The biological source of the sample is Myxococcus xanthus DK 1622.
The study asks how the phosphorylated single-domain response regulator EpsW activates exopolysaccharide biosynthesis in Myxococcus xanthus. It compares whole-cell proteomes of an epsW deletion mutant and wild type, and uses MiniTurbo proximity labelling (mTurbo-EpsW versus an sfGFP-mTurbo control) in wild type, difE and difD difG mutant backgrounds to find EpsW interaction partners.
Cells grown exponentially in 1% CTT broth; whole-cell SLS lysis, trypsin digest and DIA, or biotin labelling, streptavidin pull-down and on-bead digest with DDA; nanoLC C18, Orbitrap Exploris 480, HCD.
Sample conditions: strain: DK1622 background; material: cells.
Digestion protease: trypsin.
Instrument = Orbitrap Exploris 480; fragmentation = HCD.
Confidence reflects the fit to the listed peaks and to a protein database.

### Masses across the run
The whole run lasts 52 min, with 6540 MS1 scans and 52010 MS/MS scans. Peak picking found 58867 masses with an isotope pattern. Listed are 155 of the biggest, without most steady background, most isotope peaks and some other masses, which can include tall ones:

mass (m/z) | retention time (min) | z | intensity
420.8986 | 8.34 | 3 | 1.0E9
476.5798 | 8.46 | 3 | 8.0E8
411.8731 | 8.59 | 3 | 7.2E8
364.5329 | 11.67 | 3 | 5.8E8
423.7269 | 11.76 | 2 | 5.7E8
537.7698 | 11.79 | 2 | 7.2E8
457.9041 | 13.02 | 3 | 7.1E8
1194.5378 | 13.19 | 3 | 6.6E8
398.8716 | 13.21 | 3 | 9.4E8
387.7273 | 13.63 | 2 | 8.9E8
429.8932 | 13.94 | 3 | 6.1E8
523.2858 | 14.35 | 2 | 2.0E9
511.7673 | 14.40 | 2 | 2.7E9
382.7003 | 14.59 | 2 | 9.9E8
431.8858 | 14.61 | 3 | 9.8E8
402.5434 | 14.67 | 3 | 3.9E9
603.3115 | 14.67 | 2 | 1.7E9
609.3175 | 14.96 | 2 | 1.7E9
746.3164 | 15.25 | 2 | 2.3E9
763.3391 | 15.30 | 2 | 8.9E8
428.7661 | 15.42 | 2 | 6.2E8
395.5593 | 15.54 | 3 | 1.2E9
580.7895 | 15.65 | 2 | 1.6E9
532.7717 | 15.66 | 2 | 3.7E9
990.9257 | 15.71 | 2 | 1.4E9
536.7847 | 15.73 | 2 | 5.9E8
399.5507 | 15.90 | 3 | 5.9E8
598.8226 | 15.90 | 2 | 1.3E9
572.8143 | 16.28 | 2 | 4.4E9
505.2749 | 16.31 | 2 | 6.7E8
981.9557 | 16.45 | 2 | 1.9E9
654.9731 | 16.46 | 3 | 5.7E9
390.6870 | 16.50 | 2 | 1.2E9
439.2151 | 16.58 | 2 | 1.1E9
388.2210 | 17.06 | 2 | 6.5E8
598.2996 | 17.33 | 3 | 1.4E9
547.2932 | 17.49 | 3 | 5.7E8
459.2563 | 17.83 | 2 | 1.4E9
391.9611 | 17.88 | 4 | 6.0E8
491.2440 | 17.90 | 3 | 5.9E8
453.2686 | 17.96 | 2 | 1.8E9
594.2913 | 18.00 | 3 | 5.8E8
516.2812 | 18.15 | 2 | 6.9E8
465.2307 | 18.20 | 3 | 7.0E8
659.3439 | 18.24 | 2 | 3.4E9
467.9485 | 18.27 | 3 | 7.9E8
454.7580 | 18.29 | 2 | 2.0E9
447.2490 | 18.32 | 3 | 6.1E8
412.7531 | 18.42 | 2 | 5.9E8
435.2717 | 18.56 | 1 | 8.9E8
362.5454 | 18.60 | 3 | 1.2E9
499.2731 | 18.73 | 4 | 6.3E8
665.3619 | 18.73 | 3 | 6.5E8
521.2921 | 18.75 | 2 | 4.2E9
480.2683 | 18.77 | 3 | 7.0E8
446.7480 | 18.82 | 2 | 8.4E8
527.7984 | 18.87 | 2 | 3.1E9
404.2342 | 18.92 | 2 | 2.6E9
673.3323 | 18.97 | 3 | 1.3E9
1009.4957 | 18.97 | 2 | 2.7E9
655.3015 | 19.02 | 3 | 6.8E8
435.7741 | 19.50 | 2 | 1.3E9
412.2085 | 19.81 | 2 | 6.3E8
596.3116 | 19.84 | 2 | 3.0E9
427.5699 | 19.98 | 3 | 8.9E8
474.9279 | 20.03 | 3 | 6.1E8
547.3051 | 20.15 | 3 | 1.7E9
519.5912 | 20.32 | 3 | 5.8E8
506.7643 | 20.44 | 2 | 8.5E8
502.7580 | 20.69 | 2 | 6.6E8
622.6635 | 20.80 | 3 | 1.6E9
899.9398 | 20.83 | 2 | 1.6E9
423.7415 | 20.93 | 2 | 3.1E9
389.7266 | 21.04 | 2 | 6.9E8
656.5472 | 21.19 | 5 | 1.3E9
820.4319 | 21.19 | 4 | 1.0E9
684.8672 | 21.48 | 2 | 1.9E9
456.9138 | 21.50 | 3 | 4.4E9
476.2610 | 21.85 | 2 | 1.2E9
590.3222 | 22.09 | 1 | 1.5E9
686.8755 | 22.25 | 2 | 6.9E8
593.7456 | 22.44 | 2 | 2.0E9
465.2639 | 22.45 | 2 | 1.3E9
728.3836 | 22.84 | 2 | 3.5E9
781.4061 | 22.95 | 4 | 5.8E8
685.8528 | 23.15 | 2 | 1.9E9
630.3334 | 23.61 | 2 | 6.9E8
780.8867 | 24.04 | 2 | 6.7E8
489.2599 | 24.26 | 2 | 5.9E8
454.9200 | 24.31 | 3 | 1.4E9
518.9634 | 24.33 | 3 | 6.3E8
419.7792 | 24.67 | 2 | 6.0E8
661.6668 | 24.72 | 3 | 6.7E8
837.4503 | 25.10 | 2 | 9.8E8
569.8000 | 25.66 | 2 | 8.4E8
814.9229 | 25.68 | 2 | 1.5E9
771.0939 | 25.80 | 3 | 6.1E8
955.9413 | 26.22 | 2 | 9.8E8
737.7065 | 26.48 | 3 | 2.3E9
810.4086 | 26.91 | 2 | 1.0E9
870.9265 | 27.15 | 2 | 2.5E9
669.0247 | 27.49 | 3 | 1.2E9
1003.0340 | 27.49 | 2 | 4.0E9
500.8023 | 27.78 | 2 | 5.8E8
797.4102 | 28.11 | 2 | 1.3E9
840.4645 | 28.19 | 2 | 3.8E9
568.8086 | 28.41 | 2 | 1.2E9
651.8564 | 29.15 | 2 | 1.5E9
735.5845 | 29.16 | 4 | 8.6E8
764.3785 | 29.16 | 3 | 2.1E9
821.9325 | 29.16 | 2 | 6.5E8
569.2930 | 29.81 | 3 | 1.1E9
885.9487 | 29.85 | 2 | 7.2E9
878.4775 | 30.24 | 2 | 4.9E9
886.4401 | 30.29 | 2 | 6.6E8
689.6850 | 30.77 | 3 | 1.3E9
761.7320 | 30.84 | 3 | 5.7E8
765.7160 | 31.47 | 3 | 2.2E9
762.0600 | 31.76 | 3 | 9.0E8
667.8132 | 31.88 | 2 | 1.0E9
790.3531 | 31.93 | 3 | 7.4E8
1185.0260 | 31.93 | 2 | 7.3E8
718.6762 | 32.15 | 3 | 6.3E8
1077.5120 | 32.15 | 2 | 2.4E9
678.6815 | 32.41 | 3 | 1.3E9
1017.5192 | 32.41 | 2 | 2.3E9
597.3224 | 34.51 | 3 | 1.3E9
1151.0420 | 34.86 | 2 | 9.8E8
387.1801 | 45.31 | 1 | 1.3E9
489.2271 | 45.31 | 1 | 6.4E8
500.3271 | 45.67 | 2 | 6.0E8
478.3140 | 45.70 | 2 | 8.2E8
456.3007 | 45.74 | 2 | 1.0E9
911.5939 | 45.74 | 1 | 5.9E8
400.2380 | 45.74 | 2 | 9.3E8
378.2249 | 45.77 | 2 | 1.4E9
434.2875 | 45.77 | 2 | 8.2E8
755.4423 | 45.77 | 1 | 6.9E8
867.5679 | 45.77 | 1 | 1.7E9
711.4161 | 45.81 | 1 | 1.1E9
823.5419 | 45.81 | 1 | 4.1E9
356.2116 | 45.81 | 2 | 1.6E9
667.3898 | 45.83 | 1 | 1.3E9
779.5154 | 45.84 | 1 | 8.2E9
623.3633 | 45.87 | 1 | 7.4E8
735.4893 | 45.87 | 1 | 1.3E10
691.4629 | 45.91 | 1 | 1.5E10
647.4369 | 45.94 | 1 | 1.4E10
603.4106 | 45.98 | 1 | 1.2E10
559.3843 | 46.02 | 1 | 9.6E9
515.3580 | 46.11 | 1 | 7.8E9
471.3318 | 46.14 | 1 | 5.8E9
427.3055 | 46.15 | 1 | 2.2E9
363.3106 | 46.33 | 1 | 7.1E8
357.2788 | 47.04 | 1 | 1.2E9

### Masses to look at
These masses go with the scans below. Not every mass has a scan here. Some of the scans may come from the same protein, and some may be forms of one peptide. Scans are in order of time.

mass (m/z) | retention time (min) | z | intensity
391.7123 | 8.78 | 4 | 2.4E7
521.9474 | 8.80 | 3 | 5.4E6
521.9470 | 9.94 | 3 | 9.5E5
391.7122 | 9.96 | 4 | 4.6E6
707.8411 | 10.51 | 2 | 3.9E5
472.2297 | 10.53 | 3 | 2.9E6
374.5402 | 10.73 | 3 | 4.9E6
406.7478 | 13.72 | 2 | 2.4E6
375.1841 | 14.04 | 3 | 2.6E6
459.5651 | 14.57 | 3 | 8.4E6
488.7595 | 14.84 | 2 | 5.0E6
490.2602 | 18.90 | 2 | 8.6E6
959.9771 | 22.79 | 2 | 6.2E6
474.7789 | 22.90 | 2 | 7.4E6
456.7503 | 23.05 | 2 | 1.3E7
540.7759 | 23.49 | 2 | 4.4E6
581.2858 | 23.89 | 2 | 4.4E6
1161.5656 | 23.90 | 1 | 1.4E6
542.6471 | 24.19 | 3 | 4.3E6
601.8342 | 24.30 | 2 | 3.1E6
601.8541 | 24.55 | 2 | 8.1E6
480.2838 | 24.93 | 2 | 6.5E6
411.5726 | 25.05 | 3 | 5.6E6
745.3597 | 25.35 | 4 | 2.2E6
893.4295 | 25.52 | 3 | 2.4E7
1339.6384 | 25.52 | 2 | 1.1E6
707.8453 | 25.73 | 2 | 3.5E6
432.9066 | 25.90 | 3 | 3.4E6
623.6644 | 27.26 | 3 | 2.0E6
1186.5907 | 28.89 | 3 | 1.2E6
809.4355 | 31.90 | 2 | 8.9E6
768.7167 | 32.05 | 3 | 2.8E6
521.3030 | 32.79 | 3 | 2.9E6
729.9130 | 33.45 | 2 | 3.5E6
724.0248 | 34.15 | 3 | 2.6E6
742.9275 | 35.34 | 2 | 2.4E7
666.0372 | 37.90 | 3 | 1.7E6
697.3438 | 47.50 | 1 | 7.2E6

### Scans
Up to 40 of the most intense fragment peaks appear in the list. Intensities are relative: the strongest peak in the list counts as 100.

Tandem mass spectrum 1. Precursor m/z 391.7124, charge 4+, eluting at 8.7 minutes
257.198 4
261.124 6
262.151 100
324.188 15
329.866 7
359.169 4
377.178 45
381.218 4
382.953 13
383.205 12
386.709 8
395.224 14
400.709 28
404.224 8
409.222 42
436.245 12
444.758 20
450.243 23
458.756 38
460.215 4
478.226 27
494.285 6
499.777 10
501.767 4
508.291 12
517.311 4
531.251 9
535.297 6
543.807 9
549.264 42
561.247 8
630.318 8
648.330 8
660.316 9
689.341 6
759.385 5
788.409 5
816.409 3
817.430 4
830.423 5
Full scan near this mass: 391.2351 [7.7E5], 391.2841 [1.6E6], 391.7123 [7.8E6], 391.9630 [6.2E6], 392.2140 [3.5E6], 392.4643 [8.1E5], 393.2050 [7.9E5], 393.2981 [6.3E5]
Peak labels: y2 +SR = 262.151, y3 +D = 377.178, y4 +T = 478.226, y5 +A = 549.264, y6 +V = 648.330, b2 +KK = 257.198, b4 +PY = 517.311, b6 +YH = 817.430, b6++ = 409.222, b7++ +V = 458.756, b8++ +V = 508.291, b9++ +A = 543.807, y3-H2O = 359.169, y4-H2O = 460.215, y5-H2O = 531.251, y6-H2O = 630.318, b6-NH3++ = 400.709, b7-NH3++ = 450.243, b8-NH3++ = 499.777, b9-NH3++ = 535.297, internal PY = 261.124, internal PYYH = 561.247, internal PYYHV = 660.316, internal PYYHVV = 759.385
Best match: KKPYYHVVATDSR
Confidence: 0.99
Alternatives: none
From: Small ribosomal subunit protein bS16 (rpsP, Q1D6I5)

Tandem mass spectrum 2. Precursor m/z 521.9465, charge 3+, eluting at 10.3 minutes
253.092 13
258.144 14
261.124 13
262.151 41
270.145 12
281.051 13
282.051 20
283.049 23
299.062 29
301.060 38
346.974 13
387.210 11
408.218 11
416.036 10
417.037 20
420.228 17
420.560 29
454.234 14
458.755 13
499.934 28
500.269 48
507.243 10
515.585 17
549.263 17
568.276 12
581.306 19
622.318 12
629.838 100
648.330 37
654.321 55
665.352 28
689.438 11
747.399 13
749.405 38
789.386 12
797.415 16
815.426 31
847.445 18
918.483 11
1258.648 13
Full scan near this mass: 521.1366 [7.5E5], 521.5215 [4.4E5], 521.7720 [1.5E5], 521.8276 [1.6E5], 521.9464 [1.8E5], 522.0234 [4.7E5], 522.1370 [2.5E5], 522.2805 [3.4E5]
Same neutral mass as scan 1, at another charge, but 2 min later. Recurring here: that scan's b7++, y2, y5 and y6.
Peak labels: y2 +SR = 262.151, y5 +ATD = 549.263, y6 +V = 648.330, y7 +V = 747.399, y11++ = 654.321, b7++ = 458.755
Best match: KKPYYHVVATDSR
Confidence: 0.90
Alternatives: none
From: Small ribosomal subunit protein bS16 (rpsP, Q1D6I5)

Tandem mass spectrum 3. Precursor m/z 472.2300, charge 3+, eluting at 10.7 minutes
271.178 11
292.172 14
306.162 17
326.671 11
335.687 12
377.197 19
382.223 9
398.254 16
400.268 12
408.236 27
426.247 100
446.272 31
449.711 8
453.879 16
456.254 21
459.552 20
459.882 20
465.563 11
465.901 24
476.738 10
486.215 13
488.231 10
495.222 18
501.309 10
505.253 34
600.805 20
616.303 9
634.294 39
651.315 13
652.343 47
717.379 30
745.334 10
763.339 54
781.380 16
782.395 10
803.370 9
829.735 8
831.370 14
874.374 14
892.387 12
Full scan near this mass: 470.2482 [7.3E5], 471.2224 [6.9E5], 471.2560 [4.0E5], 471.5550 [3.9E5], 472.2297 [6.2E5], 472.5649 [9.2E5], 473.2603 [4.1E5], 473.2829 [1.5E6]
Peak labels: y2 +MR = 306.162, y3 +A = 377.197, y4 +Q = 505.253, y5 +E = 634.294, y6 +E = 763.339, y7 +E = 892.387, y8++ +P = 495.222, b4 = 426.247, b6 +PE = 652.343, b6++ = 326.671, b7 +E = 781.380, y4-NH3 = 488.231, y6-H2O = 745.334, y7-H2O = 874.374, y8-H2O++ = 486.215, b4-H2O = 408.236, a4 = 398.254
Best match: RAPTPEEEQAMR
Confidence: 0.99
Alternatives: none
From: Bifunctional purine biosynthesis protein PurH (purH, Q1D898)

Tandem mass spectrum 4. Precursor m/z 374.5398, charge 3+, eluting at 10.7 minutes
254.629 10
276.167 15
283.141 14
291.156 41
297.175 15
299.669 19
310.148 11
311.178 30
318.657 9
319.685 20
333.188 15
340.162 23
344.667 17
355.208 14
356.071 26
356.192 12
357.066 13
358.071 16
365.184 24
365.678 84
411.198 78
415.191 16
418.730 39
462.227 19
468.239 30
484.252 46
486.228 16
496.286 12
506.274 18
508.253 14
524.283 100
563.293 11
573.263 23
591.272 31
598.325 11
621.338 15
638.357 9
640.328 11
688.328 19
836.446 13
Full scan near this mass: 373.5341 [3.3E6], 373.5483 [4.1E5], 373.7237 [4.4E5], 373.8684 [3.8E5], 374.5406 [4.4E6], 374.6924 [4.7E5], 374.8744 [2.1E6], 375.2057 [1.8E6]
Peak labels: y2 +TR = 276.167, y5 +PQP = 598.325, y5++ = 299.669, b3 +TTH = 340.162, b4 +A = 411.198, b5 +L = 524.283, b6 +P = 621.338, y3-H2O = 355.208, y3-NH3 = 356.192, y4-NH3 = 484.252, y5-NH3++ = 291.156, b5-H2O = 506.274, a5 = 496.286
Best match: TTHALPQPTR
Confidence: 0.99
Alternatives: none
From: Transcriptional regulator (MXAN_4242, Q1D4K6)

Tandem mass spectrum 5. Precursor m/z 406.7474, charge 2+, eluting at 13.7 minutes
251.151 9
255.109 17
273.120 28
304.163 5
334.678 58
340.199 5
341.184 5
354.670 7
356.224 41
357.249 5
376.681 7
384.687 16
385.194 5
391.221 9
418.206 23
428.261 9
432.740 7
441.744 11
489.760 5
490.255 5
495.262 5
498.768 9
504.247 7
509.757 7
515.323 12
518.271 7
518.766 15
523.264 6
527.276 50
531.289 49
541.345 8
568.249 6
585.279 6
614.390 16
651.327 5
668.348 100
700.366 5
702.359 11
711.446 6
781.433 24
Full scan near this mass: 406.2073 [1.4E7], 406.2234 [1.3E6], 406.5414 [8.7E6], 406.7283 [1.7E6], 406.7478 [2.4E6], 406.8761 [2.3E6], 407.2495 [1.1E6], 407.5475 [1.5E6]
Peak labels: y3 +PIK = 357.249, y5 +GT = 515.323, y6 +V = 614.390, y7 +P = 711.446, y7++ = 356.224
Best match: TPVGTPIK
Confidence: 0.90
Alternatives: none
From: M23 peptidase domain protein (MXAN_3554, Q1D6H6)

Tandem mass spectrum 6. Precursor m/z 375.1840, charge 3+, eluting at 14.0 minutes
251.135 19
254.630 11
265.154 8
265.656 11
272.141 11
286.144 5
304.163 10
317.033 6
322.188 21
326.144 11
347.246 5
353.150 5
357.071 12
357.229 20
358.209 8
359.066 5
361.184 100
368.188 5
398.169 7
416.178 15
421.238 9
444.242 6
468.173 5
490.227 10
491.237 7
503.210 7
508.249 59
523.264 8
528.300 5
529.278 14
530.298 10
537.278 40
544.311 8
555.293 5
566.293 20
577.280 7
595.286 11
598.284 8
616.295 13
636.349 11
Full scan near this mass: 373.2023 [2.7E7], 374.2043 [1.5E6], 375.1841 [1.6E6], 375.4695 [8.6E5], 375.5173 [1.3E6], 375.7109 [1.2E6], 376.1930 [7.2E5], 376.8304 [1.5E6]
Peak labels: y2 +ER = 304.163, y3 +G = 361.184, y4 +F = 508.249, y4++ = 254.630, y5 +S = 595.286, b4 = 416.178, b6 +LS = 616.295, y5-H2O = 577.280, b4-H2O = 398.169, b6-H2O = 598.284
Best match: GDKDLSFGER
Confidence: 0.99
Alternatives: none
From: Transcriptional regulator, CarD family (MXAN_2627, Q1D927)

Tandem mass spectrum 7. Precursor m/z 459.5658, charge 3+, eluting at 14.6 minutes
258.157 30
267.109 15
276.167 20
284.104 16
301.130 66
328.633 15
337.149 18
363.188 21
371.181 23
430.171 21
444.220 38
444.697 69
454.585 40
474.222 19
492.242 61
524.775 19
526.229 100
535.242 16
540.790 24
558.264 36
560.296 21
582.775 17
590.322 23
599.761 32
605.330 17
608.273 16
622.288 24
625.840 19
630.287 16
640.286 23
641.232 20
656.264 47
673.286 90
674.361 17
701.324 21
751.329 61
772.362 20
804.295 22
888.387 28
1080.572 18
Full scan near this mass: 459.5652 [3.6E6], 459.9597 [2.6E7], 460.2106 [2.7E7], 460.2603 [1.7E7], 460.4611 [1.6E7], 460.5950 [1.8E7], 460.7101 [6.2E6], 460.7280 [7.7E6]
Peak labels: y2 +TR = 276.167, y4 +SE = 492.242, y5 +I = 605.330, b5 = 630.287, b6 +A = 701.324, b7 +A = 772.362, y2-H2O = 258.157
Best match: THVYEAAISETR
Confidence: 0.90
Alternatives: none
From: Transcriptional regulator (MXAN_4242, Q1D4K6)
Probable co-eluting peptide: TREGNDLYHEMQDTK (4+), giving y3 = 363.188, b4 = 444.220, b5 = 558.264, y5 = 622.288, b6 = 673.286, y6 = 751.329, y7 = 888.387

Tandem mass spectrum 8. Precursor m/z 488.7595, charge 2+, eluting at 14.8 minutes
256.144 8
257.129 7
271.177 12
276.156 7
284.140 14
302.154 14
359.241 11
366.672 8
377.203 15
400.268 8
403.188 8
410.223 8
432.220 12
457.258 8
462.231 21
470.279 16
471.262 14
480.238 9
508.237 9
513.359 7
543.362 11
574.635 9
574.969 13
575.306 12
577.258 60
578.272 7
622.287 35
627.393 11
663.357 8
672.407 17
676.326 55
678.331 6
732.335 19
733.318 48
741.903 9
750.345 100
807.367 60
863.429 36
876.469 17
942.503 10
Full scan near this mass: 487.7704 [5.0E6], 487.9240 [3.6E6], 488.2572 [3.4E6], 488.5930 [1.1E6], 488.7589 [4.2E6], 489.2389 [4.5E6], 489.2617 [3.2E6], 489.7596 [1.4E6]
Peak labels: y2 +EK = 276.156, y3 +T = 377.203, y5 +NM = 622.287, y6 +Q = 750.345, y7 +L = 863.429, y7++ = 432.220, y6-H2O = 732.335, y6-NH3 = 733.318, y6-H2O++ = 366.672
Best match: LLQNMTEK
Confidence: 0.99
Alternatives: none
From: Transcriptional regulator (MXAN_4242, Q1D4K6)
Probable co-eluting peptide: GIMVDSEAR (2+), giving b3 = 302.154, y4 = 462.231, y5 = 577.258, y6 = 676.326, y7 = 807.367

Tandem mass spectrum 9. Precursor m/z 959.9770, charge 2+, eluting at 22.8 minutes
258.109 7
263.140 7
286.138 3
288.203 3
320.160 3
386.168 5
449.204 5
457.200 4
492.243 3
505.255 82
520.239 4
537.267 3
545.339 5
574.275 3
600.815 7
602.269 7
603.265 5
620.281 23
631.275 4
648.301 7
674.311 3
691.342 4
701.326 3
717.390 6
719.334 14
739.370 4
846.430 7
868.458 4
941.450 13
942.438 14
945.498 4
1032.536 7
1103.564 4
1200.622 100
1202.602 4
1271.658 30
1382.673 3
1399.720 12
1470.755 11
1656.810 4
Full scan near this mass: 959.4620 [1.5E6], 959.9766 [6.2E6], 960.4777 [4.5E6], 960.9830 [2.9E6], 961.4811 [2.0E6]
Peak labels: y2 +LR = 288.203, y5 +ASV = 545.339, y7 +GD = 717.390, y8 +E = 846.430, y9 +V = 945.498, y10 +S = 1032.536, y11 +A = 1103.564, y12 +P = 1200.622, y12++ = 600.815, y13 +A = 1271.658, y14 +Q = 1399.720, y15 +A = 1470.755, y17 +GE = 1656.810, b2 +YV = 263.140, b3 +G = 320.160, b4 +E = 449.204, b5 +A = 520.239, b6 +Q = 648.301, b7 +A = 719.334, b6-NH3 = 631.275, b7-H2O = 701.326, a5 = 492.243, a7 = 691.342, internal GEA = 258.109, internal VGE = 286.138, internal GEAQ = 386.168
Best match: YVGEAQAPASVEGDASVLR
Confidence: 0.99
Alternatives: none
From: Methyl accepting chemotaxis protein (mcp, Q1D8X3)

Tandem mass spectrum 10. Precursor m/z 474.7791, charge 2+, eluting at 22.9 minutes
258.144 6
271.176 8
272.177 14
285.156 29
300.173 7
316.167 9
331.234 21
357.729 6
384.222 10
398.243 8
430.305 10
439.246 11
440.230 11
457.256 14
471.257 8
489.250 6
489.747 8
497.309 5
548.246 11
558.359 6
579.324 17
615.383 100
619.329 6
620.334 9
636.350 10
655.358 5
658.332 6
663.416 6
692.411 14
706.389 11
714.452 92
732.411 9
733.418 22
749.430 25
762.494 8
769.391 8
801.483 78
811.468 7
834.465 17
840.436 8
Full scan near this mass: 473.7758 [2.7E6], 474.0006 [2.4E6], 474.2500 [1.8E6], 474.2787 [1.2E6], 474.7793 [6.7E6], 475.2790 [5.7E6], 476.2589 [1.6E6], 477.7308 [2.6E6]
Peak labels: y3 +IAK = 331.234, y4 +V = 430.305, y5 +Q = 558.359, y6 +G = 615.383, y7 +V = 714.452, y7++ = 357.729, y8 +S = 801.483, b3-H2O = 316.167, internal VGQ = 285.156, internal VGQV = 384.222, internal GQVI = 398.243
Best match: FSVGQVIAK
Confidence: 0.99
Alternatives: none
From: M23 peptidase domain protein (MXAN_3554, Q1D6H6)

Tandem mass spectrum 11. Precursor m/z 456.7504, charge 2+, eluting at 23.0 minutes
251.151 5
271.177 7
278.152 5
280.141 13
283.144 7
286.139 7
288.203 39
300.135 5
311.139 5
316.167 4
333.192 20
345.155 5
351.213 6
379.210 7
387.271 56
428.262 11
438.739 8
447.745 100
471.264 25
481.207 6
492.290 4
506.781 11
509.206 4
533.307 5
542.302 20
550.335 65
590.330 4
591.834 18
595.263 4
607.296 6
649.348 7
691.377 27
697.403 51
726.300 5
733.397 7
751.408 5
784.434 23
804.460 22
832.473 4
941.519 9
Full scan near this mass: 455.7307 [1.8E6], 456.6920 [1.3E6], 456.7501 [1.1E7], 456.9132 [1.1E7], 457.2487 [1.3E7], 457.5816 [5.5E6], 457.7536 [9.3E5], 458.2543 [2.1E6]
Peak labels: y2 +LR = 288.203, y3 +V = 387.271, y4 +Y = 550.335, y5 +F = 697.403, y6 +S = 784.434, y2-NH3 = 271.177, y4-NH3 = 533.307, b3-H2O = 345.155, b4-NH3 = 509.206, precursor-H2O++ = 447.745, internal FY-CO = 283.144, internal FY = 311.139
Best match: QSFYVLR
Confidence: 0.99
Alternatives: none
From: Transcriptional regulator, CarD family (MXAN_2627, Q1D927)
Probable co-eluting peptide: ADVAAHITGTVWK (3+), giving b3 = 286.139, y2 = 333.192, y5 = 590.330, y6 = 691.377, y7 = 804.460, y8 = 941.519

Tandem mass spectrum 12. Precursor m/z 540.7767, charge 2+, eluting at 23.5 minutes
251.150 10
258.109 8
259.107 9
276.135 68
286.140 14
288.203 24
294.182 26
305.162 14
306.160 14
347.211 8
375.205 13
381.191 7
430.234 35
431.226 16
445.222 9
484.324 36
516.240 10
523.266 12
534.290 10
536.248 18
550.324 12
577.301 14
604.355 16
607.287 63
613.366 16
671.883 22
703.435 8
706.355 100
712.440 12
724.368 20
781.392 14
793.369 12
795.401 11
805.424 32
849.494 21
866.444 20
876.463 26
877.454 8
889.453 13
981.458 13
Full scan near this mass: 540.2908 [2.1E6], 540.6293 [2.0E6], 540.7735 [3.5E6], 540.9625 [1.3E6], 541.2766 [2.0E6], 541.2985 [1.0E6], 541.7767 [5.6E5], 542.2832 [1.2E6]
Peak labels: y2 +MR = 306.160, y4 +TE = 536.248, y5 +A = 607.287, y6 +V = 706.355, y7 +V = 805.424, y8 +A = 876.463, b3 +GFA = 276.135, b4 +V = 375.205
Best match: GFAVVATEMR
Confidence: 0.90
Alternatives: none
From: Methyl accepting chemotaxis protein (mcp, Q1D8X3)
Probable co-eluting peptide: VDAAFFPEGK (2+), giving b3 = 286.140, y5 = 577.301, y6 = 724.368, y7 = 795.401, y8 = 866.444

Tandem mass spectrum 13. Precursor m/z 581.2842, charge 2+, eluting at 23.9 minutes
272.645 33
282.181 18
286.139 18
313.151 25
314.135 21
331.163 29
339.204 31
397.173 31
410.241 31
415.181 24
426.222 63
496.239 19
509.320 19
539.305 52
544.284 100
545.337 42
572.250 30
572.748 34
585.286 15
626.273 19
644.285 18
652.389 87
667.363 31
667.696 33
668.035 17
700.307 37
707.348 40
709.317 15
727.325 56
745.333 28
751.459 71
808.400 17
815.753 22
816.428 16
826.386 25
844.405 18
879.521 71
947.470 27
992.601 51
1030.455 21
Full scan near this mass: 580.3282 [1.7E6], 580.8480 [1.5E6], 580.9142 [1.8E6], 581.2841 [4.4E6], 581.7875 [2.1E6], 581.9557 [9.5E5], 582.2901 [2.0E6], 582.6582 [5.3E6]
Peak labels: b4 = 331.163, b7 +PSE = 644.285, b8 +T = 745.333, b9 +V = 844.405, b11 +AD = 1030.455, b4-H2O = 313.151, b7-H2O = 626.273, b8-H2O = 727.325, b9-H2O = 826.386
Best match: TGATPSETVADL
Confidence: 0.85
Alternatives: none
From: Small ribosomal subunit protein bS16 (rpsP, Q1D6I5)

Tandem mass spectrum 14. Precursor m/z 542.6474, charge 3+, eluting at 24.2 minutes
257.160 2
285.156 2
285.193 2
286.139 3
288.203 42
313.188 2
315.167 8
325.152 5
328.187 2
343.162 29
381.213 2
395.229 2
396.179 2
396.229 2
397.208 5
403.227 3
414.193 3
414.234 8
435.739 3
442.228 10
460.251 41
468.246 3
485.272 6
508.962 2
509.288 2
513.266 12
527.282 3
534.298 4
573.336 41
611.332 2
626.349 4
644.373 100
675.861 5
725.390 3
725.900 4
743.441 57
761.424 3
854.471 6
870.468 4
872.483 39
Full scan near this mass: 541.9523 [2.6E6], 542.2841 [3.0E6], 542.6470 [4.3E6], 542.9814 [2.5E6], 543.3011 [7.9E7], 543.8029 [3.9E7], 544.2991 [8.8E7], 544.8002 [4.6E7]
Peak labels: nothing assigned
Best match: no reliable match

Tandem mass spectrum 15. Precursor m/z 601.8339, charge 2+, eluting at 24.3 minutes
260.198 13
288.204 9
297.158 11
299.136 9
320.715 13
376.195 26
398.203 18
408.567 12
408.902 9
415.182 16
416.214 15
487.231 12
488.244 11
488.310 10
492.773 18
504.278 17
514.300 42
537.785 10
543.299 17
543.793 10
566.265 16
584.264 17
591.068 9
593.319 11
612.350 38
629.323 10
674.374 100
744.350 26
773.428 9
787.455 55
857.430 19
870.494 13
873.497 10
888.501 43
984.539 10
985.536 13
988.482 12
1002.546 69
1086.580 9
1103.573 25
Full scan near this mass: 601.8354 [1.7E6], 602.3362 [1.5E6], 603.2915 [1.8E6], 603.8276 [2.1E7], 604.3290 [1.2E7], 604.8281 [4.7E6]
Peak labels: y2 +IK = 260.198, y4 +DI = 488.310, y6 +AD = 674.374, y7 +I = 787.455, y8 +T = 888.501, y9 +N = 1002.546, b4 = 416.214, y8-H2O = 870.494, y9-H2O = 984.539, y9-NH3 = 985.536, y9-H2O++ = 492.773, y10-NH3 = 1086.580, y10-H2O++ = 543.299, y10-NH3++ = 543.793, b3-H2O = 297.158, b4-H2O = 398.203, precursor-NH3++ = 593.319, internal IADD = 415.182
Best match: VTNTIADDIIK
Confidence: 0.99
Alternatives: none
From: NADPH-dependent 7-cyano-7-deazaguanine reductase (queF, Q1CYT2)
Probable co-eluting peptide: VDMLDDPELR (2+), giving y2 = 288.204, y4 = 514.300, y5 = 629.323, y6 = 744.350, y8 = 988.482

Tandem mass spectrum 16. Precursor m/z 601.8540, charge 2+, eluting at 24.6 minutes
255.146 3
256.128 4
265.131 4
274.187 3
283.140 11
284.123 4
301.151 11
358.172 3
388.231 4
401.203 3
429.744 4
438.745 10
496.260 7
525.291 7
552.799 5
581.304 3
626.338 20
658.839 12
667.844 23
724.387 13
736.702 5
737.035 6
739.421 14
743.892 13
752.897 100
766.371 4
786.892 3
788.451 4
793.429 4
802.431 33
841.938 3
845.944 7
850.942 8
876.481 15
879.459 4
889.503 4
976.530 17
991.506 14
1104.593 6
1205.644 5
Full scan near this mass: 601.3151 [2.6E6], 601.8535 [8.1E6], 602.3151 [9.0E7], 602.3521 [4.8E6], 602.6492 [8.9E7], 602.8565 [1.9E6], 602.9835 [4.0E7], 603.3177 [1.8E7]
Peak labels: y8 = 788.451, y9 +T = 889.503, y10 +S = 976.530
Best match: LLSTGGTLEALK
Confidence: 0.90
Alternatives: none
From: Bifunctional purine biosynthesis protein PurH (purH, Q1D898)
Probable co-eluting peptide: NSVGLETLDHLTHNVR (3+), giving y2 = 274.187, b3 = 301.151, b4 = 358.172, y3 = 388.231, y4 = 525.291, y5 = 626.338, y6 = 739.421, y7 = 876.481, y8 = 991.506, y9 = 1104.593, y10 = 1205.644

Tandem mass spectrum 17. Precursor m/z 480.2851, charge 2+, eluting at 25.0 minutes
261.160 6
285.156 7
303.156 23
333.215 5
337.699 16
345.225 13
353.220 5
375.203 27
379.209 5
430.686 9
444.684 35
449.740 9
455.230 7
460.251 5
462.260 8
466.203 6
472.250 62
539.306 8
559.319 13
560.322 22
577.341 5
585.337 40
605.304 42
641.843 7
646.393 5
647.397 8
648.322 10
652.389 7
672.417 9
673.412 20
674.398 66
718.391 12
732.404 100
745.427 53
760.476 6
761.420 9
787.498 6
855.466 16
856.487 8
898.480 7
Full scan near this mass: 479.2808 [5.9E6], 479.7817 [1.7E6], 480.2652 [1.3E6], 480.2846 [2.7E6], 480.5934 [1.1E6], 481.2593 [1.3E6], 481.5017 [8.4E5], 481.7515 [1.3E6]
Peak labels: y3 +SVK = 333.215, y5 +ML = 577.341, y6 +P = 674.398, y6++ = 337.699, y7 +A = 745.427, y5-H2O = 559.319, y5-NH3 = 560.322
Best match: TLAPMLSVK
Confidence: 0.95
Alternatives: none
From: Methyl accepting chemotaxis protein (mcp, Q1D8X3)

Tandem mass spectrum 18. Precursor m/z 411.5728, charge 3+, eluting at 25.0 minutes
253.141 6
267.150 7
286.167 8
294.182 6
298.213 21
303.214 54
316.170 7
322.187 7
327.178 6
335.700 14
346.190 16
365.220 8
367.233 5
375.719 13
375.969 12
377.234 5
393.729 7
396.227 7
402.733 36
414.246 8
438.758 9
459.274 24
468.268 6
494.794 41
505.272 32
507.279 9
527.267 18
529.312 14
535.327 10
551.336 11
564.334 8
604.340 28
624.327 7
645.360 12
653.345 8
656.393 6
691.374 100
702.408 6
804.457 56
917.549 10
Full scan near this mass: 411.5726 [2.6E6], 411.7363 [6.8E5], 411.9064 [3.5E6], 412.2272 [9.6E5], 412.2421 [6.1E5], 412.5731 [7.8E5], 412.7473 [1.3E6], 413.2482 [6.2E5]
Peak labels: y2 +KR = 303.214, y4 +SD = 505.272, y4++ = 253.141, y5 +V = 604.340, y6 +S = 691.374, y6++ = 346.190, y7 +L = 804.457, y7++ = 402.733, y8 +L = 917.549, y8++ = 459.274, y9++ +A = 494.794, y10++ +L = 551.336, b3 +MLA = 316.170, y7-H2O++ = 393.729, internal LAL = 298.213
Best match: MLALLSVSDKR
Confidence: 0.99
Alternatives: none
From: Bifunctional purine biosynthesis protein PurH (purH, Q1D898)

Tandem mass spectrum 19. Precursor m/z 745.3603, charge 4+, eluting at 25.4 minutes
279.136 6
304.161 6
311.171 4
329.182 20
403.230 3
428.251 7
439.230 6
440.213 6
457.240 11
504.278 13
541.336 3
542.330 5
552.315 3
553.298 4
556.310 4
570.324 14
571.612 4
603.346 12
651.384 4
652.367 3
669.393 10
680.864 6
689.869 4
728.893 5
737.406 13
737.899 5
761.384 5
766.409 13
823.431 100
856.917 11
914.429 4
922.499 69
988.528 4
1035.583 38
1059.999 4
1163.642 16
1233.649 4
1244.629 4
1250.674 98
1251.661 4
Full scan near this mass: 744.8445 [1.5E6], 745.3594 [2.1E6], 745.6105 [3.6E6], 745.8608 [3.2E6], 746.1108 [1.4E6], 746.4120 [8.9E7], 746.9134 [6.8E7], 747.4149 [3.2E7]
Peak labels: y2 +ER = 304.161, y10 = 1244.629, y14++ = 856.917, y14+++ = 571.612, y15++ +D = 914.429, y18++ +GAY = 1059.999, b7 = 761.384
Best match: DGKFIEAVGAYDPNQEPPKVEFNEER
Confidence: 0.90
Alternatives: none
From: Small ribosomal subunit protein bS16 (rpsP, Q1D6I5)

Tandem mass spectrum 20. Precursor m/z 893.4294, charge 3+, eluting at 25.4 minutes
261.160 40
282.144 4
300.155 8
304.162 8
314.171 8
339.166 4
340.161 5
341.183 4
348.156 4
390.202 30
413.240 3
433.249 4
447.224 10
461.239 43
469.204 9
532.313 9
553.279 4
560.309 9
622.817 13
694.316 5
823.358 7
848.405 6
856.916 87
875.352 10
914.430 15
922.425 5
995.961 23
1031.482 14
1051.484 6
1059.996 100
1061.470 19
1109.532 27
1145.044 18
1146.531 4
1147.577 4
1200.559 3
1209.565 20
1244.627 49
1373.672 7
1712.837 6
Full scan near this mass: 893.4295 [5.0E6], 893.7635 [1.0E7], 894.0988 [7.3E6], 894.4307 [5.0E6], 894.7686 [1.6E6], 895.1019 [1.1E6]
Relative to scan 19, the neutral mass is about 300.15 Da lighter. Recurring here: that scan's y2, y10, y14++, y15++ and y18++. Moved by the same mass: that scan's b7 to 461.239 (b4 here).
Peak labels: y2 +ER = 304.162, y5 +FNE = 694.316, y6 +E = 823.358, y7 +V = 922.425, y9 +PK = 1147.577, y10 +P = 1244.627, y10++ = 622.817, y11 +E = 1373.672, y14 +PNQ = 1712.837, y14++ = 856.916, y15++ +D = 914.430, y16++ +Y = 995.961, y17++ +A = 1031.482, y18++ +G = 1059.996, y19++ +V = 1109.532, y20++ +A = 1145.044, y21++ +E = 1209.565, b2 +FI = 261.160, b3 +E = 390.202, b4 +A = 461.239, b5 +V = 560.309, y14-NH3++ = 848.405, y18-NH3++ = 1051.484, y21-H2O++ = 1200.559, a5 = 532.313, internal EAV-H2O = 282.144, internal EAV = 300.155, internal IEA = 314.171, internal PNQ = 340.161, internal IEAV = 413.240, internal PNQE = 469.204
Best match: FIEAVGAYDPNQEPPKVEFNEER
Confidence: 0.99
Alternatives: none
From: Small ribosomal subunit protein bS16 (rpsP, Q1D6I5)

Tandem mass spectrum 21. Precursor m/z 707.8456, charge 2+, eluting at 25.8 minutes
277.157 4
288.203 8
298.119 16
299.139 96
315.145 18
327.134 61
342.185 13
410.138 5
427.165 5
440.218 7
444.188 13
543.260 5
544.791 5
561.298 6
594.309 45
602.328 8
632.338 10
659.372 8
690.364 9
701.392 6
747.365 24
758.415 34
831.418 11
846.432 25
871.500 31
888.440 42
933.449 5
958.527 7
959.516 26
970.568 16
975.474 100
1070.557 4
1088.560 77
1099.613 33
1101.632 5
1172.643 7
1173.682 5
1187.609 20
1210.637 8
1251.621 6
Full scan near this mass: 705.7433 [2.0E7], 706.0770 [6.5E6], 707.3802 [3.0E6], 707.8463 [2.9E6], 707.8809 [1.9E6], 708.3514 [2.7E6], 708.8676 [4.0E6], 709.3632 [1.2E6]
Peak labels: y2 +LR = 288.203, y5 +ELE = 659.372, y7 +GD = 831.418, y8 +G = 888.440, y9 +S = 975.474, y10 +L = 1088.560, y11 +Y = 1251.621, b2 +YY = 327.134, b3 +L = 440.218, y10-H2O = 1070.557, a2 = 299.139, internal YL = 277.157
Best match: YYLSGGDELELR
Confidence: 0.99
Alternatives: none
From: M23 peptidase domain protein (MXAN_3554, Q1D6H6)

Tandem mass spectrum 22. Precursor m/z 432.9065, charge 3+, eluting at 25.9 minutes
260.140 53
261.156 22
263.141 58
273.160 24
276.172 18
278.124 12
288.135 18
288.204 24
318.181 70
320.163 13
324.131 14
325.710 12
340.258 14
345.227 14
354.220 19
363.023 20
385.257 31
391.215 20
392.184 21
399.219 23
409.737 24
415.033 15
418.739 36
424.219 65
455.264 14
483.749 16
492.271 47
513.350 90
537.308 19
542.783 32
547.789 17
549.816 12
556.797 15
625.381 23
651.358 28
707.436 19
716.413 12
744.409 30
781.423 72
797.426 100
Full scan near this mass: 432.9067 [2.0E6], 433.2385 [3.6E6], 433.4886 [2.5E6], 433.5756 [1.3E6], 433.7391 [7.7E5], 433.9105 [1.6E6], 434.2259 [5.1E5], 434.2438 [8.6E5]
Peak labels: y2 +LR = 288.204, y5 +VTH = 625.381, y7 +GD = 797.426, y7++ = 399.219, y9++ +TW = 542.783, y8-NH3++ = 483.749
Best match: LVTWGDVTHLR
Confidence: 0.90
Alternatives: none
From: Alpha-ribazole-5'-phosphate phosphatase (cobC, Q1D982)

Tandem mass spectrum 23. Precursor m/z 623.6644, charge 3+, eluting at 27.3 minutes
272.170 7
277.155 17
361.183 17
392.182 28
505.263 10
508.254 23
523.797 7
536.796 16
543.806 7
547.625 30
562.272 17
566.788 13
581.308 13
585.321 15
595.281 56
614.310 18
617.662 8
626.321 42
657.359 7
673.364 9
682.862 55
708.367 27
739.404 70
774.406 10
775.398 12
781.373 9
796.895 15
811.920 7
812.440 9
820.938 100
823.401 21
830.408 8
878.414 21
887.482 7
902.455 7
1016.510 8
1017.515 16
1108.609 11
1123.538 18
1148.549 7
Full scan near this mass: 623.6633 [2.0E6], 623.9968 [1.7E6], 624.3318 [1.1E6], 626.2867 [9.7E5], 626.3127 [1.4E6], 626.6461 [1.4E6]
Against scan 6, this peptide measures about 745.44 Da heavier. Recurring here: that scan's y3, y4 and y5.
Peak labels: y3 +GER = 361.183, y4 +F = 508.254, y5 +S = 595.281, y6 +L = 708.367, y7 +D = 823.401, y10 +GDK = 1123.538, y10++ = 562.272, y11++ +K = 626.321, y12++ +L = 682.862, y13++ +L = 739.404, y14++ +Y = 820.938, y14+++ = 547.625, y15+++ +L = 585.321, b3 +DLY = 392.182, b4 +L = 505.263, b9++ = 523.797, b10++ +D = 581.308, b14-H2O++ = 774.406, precursor-H2O+++ = 617.662, internal LY = 277.155
Best match: DLYLLKGDKDLSFGER
Confidence: 0.99
Alternatives: none
From: Transcriptional regulator, CarD family (MXAN_2627, Q1D927)

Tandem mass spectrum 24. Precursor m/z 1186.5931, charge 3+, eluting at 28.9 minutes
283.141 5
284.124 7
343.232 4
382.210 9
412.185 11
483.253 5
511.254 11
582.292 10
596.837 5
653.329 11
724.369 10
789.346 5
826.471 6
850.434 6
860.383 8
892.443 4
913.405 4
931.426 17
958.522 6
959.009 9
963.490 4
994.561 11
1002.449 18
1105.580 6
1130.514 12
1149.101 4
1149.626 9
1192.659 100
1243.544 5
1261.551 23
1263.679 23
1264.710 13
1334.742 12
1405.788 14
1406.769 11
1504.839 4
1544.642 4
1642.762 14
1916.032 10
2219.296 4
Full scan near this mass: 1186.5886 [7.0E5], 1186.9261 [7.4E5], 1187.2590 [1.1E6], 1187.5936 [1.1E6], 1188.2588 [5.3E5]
Peak labels: y3 +PVK = 343.232, y8 = 826.471, y10 +PA = 994.561, y12 +PT = 1192.659, y12++ = 596.837, y13 +A = 1263.679, y14 +A = 1334.742, y15 +A = 1405.788, y16 +V = 1504.839, y21 = 1916.032, y21++ = 958.522, y25++ = 1149.101, b7 = 789.346, b8 +A = 860.383, b9 +A = 931.426, b10 +A = 1002.449, b11 +Q = 1130.514, b12 +M = 1261.551, b16 = 1642.762, b9-H2O = 913.405, b12-H2O = 1243.544, internal PNA = 283.141, internal PDA = 284.124, internal PNAV = 382.210, internal PDAGA = 412.185, internal PDAGAV = 511.254
Best match: MVQATEEAAAQMPNAVPDAGAVAAAPTPAPVATDPVK
Confidence: 0.90
Alternatives: none
From: M23 peptidase domain protein (MXAN_3554, Q1D6H6)

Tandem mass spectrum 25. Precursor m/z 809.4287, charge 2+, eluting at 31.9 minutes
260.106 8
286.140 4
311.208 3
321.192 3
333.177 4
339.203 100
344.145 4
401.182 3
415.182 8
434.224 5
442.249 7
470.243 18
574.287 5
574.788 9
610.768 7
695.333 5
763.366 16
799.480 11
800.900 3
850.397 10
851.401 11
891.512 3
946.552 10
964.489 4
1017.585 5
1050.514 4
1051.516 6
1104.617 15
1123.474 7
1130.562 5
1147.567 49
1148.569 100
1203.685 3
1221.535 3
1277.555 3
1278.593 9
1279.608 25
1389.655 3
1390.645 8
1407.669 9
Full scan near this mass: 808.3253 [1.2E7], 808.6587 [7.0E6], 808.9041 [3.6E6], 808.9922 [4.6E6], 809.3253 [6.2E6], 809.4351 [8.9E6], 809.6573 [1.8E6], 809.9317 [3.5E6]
Peak labels: y8 = 799.480, y9 +F = 946.552, y10 +A = 1017.585, y11 +S = 1104.617, y12 +V = 1203.685, b3 +AVD = 286.140, b4 +E = 415.182
Best match: AVDEVSAFGGIVALNR
Confidence: 0.90
Alternatives: none
From: Bifunctional purine biosynthesis protein PurH (purH, Q1D898)

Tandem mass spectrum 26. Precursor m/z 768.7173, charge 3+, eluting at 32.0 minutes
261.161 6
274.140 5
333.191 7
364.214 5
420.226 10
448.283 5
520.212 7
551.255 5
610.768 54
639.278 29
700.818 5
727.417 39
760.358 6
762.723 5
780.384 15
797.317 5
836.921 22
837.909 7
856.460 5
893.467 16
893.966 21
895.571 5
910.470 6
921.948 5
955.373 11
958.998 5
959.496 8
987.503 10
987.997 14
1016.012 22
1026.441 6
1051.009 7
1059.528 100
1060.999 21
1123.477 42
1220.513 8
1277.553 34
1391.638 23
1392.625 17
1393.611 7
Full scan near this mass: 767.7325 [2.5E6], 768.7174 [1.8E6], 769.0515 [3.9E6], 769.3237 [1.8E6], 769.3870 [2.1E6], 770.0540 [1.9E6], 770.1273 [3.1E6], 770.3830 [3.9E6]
Peak labels: y2 +WK = 333.191, y3 +S = 420.226, y6 +PPL = 727.417, y6++ = 364.214, y7 +E = 856.460, y13++ = 780.384, y14++ +L = 836.921, y15++ +L = 893.467, y16++ +M = 958.998, y17++ +G = 987.503, y18++ +G = 1016.012, y19++ +S = 1059.528, b3 +SVS = 274.140, b16++ = 837.909, y19-NH3++ = 1051.009, precursor-H2O+++ = 762.723, y15++ isotope = 893.966, y16++ isotope = 959.496, y17++ isotope = 987.997
Best match: SVSGGMLLMDRDSVEPPLSWK
Confidence: 0.99
Alternatives: none
From: Bifunctional purine biosynthesis protein PurH (purH, Q1D898)

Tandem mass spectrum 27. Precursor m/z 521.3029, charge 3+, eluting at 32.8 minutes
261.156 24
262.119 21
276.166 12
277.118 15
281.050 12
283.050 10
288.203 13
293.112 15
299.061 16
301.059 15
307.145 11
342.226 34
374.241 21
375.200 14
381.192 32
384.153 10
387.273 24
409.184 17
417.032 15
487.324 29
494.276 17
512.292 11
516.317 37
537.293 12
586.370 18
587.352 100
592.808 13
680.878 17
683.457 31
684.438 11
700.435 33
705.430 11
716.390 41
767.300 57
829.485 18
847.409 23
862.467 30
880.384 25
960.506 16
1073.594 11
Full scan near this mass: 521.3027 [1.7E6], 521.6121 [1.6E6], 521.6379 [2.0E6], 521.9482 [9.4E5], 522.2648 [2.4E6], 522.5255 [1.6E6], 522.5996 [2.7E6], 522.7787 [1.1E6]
Peak labels: y2 +LR = 288.203, y3 +V = 387.273, y4 +E = 516.317, y5 +A = 587.352, y6 +I = 700.435, y7 +E = 829.485, b8 = 862.467, b7-NH3 = 716.390
Best match: IKTGSVFEIAEVLR
Confidence: 0.90
Alternatives: none
From: Transcriptional regulator, CarD family (MXAN_2627, Q1D927)

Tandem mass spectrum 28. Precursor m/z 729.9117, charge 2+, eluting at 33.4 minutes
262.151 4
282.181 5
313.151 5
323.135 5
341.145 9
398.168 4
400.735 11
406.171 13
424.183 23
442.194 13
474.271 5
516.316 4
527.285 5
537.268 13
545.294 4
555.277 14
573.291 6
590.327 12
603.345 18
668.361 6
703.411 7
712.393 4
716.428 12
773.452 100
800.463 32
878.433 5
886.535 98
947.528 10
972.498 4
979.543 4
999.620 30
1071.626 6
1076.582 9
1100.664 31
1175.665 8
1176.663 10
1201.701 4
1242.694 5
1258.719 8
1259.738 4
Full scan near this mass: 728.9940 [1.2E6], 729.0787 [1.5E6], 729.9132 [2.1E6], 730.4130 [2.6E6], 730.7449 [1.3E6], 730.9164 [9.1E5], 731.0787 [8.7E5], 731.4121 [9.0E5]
Peak labels: y4 = 516.316, y5 +S = 603.345, y6 +L = 716.428, y7 +G = 773.452, y8 +L = 886.535, y9 +I = 999.620, y10 +T = 1100.664, y11 +T = 1201.701, y12 +G = 1258.719, b6 = 573.291, b4-H2O = 341.145, b5-H2O = 442.194, b6-H2O = 555.277, b7-H2O = 668.361, a6 = 545.294
Best match: EAGTTILGLSEVIR
Confidence: 0.99
Alternatives: none
From: Methyl accepting chemotaxis protein (mcp, Q1D8X3)

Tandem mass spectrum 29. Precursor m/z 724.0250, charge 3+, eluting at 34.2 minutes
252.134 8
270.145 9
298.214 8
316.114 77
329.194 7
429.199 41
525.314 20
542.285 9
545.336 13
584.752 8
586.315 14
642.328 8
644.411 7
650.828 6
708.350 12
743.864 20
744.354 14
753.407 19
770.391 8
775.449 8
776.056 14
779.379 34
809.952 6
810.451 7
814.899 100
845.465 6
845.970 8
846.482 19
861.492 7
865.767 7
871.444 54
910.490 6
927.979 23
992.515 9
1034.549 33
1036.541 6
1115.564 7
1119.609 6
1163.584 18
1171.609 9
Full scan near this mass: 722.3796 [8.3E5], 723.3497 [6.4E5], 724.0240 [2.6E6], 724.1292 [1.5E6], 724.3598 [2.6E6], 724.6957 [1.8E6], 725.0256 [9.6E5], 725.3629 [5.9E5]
Peak labels: y5 = 545.336, y6 +V = 644.411, y7 +M = 775.449, y8 +A = 846.482, y10 +GM = 1034.549, y11 +H = 1171.609, y11++ = 586.315, y12++ +E = 650.828, y13++ +D = 708.350, y14++ +A = 743.864, y15++ +A = 779.379, y16++ +A = 814.899, y17++ +I = 871.444, y18++ +L = 927.979, y19++ +E = 992.515, b3 +DAE = 316.114, b4 +L = 429.199, b5 +I = 542.285, y12-NH3++ = 642.328, internal LIA = 298.214
Best match: DAELIAAADEHGMAMVLTGVR
Confidence: 0.99
Alternatives: none
From: Bifunctional purine biosynthesis protein PurH (purH, Q1D898)

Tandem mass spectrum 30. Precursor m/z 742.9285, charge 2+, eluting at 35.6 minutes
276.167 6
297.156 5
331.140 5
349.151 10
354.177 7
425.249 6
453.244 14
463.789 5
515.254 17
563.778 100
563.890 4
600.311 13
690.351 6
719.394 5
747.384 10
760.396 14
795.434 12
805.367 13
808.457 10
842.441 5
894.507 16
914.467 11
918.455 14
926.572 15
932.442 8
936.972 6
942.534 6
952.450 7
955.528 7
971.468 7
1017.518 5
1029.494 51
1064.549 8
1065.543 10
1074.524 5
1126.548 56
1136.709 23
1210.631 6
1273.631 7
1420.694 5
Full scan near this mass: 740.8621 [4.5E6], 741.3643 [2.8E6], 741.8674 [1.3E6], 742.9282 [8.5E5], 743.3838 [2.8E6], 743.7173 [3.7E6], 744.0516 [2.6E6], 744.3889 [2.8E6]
Peak labels: y10 = 926.572, y10++ = 463.789, y12 +PL = 1136.709, b3 +NSF = 349.151, b3-H2O = 331.140
Best match: NSFPLPVAGITGALK
Confidence: 0.45
Alternatives: none
From: Late embryogenesis abundant-like protein (MXAN_6829, Q1CXC7), if the peptide is right
Probable co-eluting peptide: AREDLPLVMGQVLDEGLDTR (3+), giving y2 = 276.167, b7 = 795.434, y7 = 805.367, b8 = 894.507, y8 = 918.455, y9 = 1017.518, b11 = 1210.631

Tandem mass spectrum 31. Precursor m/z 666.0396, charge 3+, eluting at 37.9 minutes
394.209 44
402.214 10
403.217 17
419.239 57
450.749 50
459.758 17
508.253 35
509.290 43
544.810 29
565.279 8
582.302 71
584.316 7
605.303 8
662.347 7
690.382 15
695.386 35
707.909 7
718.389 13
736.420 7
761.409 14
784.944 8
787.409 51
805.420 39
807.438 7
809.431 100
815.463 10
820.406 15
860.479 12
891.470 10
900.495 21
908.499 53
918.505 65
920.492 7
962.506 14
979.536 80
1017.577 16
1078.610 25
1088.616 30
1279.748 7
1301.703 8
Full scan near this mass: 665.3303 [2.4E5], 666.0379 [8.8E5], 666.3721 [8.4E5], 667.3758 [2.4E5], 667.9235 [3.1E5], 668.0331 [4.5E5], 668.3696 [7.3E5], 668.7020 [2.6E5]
Peak labels: y3 +PFR = 419.239, y4 +Y = 582.302, y5 +L = 695.386, y6 +N = 809.431, y7 +V = 908.499, y8 +A = 979.536, y9 +V = 1078.610, b5 = 508.253, b6 +P = 605.303, b7 +I = 718.389, b8 +S = 805.420, b8++ = 403.217, b9 +L = 918.505, b9++ = 459.758, b10 +V = 1017.577, b10++ = 509.290, b11 +A = 1088.616, b11++ = 544.810, b13 +VN = 1301.703, b14++ +L = 707.909, y3-NH3 = 402.214, y4-NH3 = 565.279, y7-NH3 = 891.470, y8-NH3 = 962.506, y13-NH3++ = 736.420, b8-H2O = 787.409, b8-H2O++ = 394.209, b9-H2O = 900.495, b9-H2O++ = 450.749
Best match: AHGIEPISLVAVNLYPFR
Confidence: 0.99
Alternatives: none
From: Bifunctional purine biosynthesis protein PurH (purH, Q1D898)

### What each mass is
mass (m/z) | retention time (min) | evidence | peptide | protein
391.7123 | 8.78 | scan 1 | KKPYYHVVATDSR | rpsP
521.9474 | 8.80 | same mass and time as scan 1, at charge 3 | KKPYYHVVATDSR | rpsP
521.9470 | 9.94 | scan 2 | KKPYYHVVATDSR | rpsP
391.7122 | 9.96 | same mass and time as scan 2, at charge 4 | KKPYYHVVATDSR | rpsP
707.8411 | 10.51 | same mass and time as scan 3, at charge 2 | RAPTPEEEQAMR | purH
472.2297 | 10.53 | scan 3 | RAPTPEEEQAMR | purH
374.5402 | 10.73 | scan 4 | TTHALPQPTR | Transcriptional regulator (Q1D4K6)
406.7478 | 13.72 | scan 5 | TPVGTPIK | M23 peptidase domain protein (Q1D6H6)
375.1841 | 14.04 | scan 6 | GDKDLSFGER | Transcriptional regulator, CarD family (Q1D927)
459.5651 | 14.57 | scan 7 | THVYEAAISETR | Transcriptional regulator (Q1D4K6)
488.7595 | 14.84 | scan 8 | LLQNMTEK | Transcriptional regulator (Q1D4K6)
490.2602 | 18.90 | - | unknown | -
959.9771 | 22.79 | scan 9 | YVGEAQAPASVEGDASVLR | mcp
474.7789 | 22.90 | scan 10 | FSVGQVIAK | M23 peptidase domain protein (Q1D6H6)
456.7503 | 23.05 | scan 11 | QSFYVLR | Transcriptional regulator, CarD family (Q1D927)
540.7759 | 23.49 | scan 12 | GFAVVATEMR | mcp
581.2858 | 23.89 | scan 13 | TGATPSETVADL | rpsP
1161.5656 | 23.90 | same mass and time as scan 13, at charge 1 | TGATPSETVADL | rpsP
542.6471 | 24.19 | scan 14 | unknown | -
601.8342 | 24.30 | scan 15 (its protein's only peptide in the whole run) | VTNTIADDIIK | queF (rests on one peptide)
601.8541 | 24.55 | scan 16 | LLSTGGTLEALK | purH
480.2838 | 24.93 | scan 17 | TLAPMLSVK | mcp
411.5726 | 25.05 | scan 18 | MLALLSVSDKR | purH
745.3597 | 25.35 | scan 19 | DGKFIEAVGAYDPNQEPPKVEFNEER | rpsP
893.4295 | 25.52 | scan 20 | FIEAVGAYDPNQEPPKVEFNEER | rpsP
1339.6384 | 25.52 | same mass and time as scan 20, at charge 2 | FIEAVGAYDPNQEPPKVEFNEER | rpsP
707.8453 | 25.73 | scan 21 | YYLSGGDELELR | M23 peptidase domain protein (Q1D6H6)
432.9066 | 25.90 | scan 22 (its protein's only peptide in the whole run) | LVTWGDVTHLR | cobC (rests on one peptide)
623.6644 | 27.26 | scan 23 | DLYLLKGDKDLSFGER | Transcriptional regulator, CarD family (Q1D927)
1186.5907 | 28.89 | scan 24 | MVQATEEAAAQMPNAVPDAGAVAAAPTPAPVATDPVK | M23 peptidase domain protein (Q1D6H6)
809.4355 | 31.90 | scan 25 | AVDEVSAFGGIVALNR | purH
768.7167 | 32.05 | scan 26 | SVSGGMLLMDRDSVEPPLSWK | purH
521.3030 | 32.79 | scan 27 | IKTGSVFEIAEVLR | Transcriptional regulator, CarD family (Q1D927)
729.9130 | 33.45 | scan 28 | EAGTTILGLSEVIR | mcp
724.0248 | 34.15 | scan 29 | DAELIAAADEHGMAMVLTGVR | purH
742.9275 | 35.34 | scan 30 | NSFPLPVAGITGALK (only a guess) | Late embryogenesis abundant-like protein (Q1CXC7), if the peptide is right
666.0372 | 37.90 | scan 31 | AHGIEPISLVAVNLYPFR | purH
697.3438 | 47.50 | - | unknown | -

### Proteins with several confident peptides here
- Scans 1, 2, 13, 19 and 20: 4 peptides of Small ribosomal subunit protein bS16 (rpsP, Q1D6I5). These scans cover residues 14-26, 30-55 and 62-73 of its 86 residues.
- Scans 3, 16, 18, 25, 26, 29 and 31: 7 peptides of Bifunctional purine biosynthesis protein PurH (purH, Q1D898). These scans cover residues 1-11, 27-38, 87-104, 294-309, 370-390, 395-406 and 490-510 of its 514 residues.
- Scans 4, 7 and 8: 3 peptides of Transcriptional regulator (MXAN_4242, Q1D4K6). These scans cover residues 14-23, 63-70 and 81-92 of its 143 residues.
- Scans 5, 10, 21 and 24: 4 peptides of M23 peptidase domain protein (MXAN_3554, Q1D6H6). These scans cover residues 84-120, 218-229, 258-265 and 316-324 of its 388 residues.
- Scans 6, 11, 23 and 27: 4 peptides of Transcriptional regulator, CarD family (MXAN_2627, Q1D927). These scans cover residues 34-40 and 99-128 of its 164 residues.
- Scans 9, 12, 17 and 28: 4 peptides of Methyl accepting chemotaxis protein (mcp, Q1D8X3). These scans cover residues 74-82, 123-141, 402-411 and 458-471 of its 538 residues.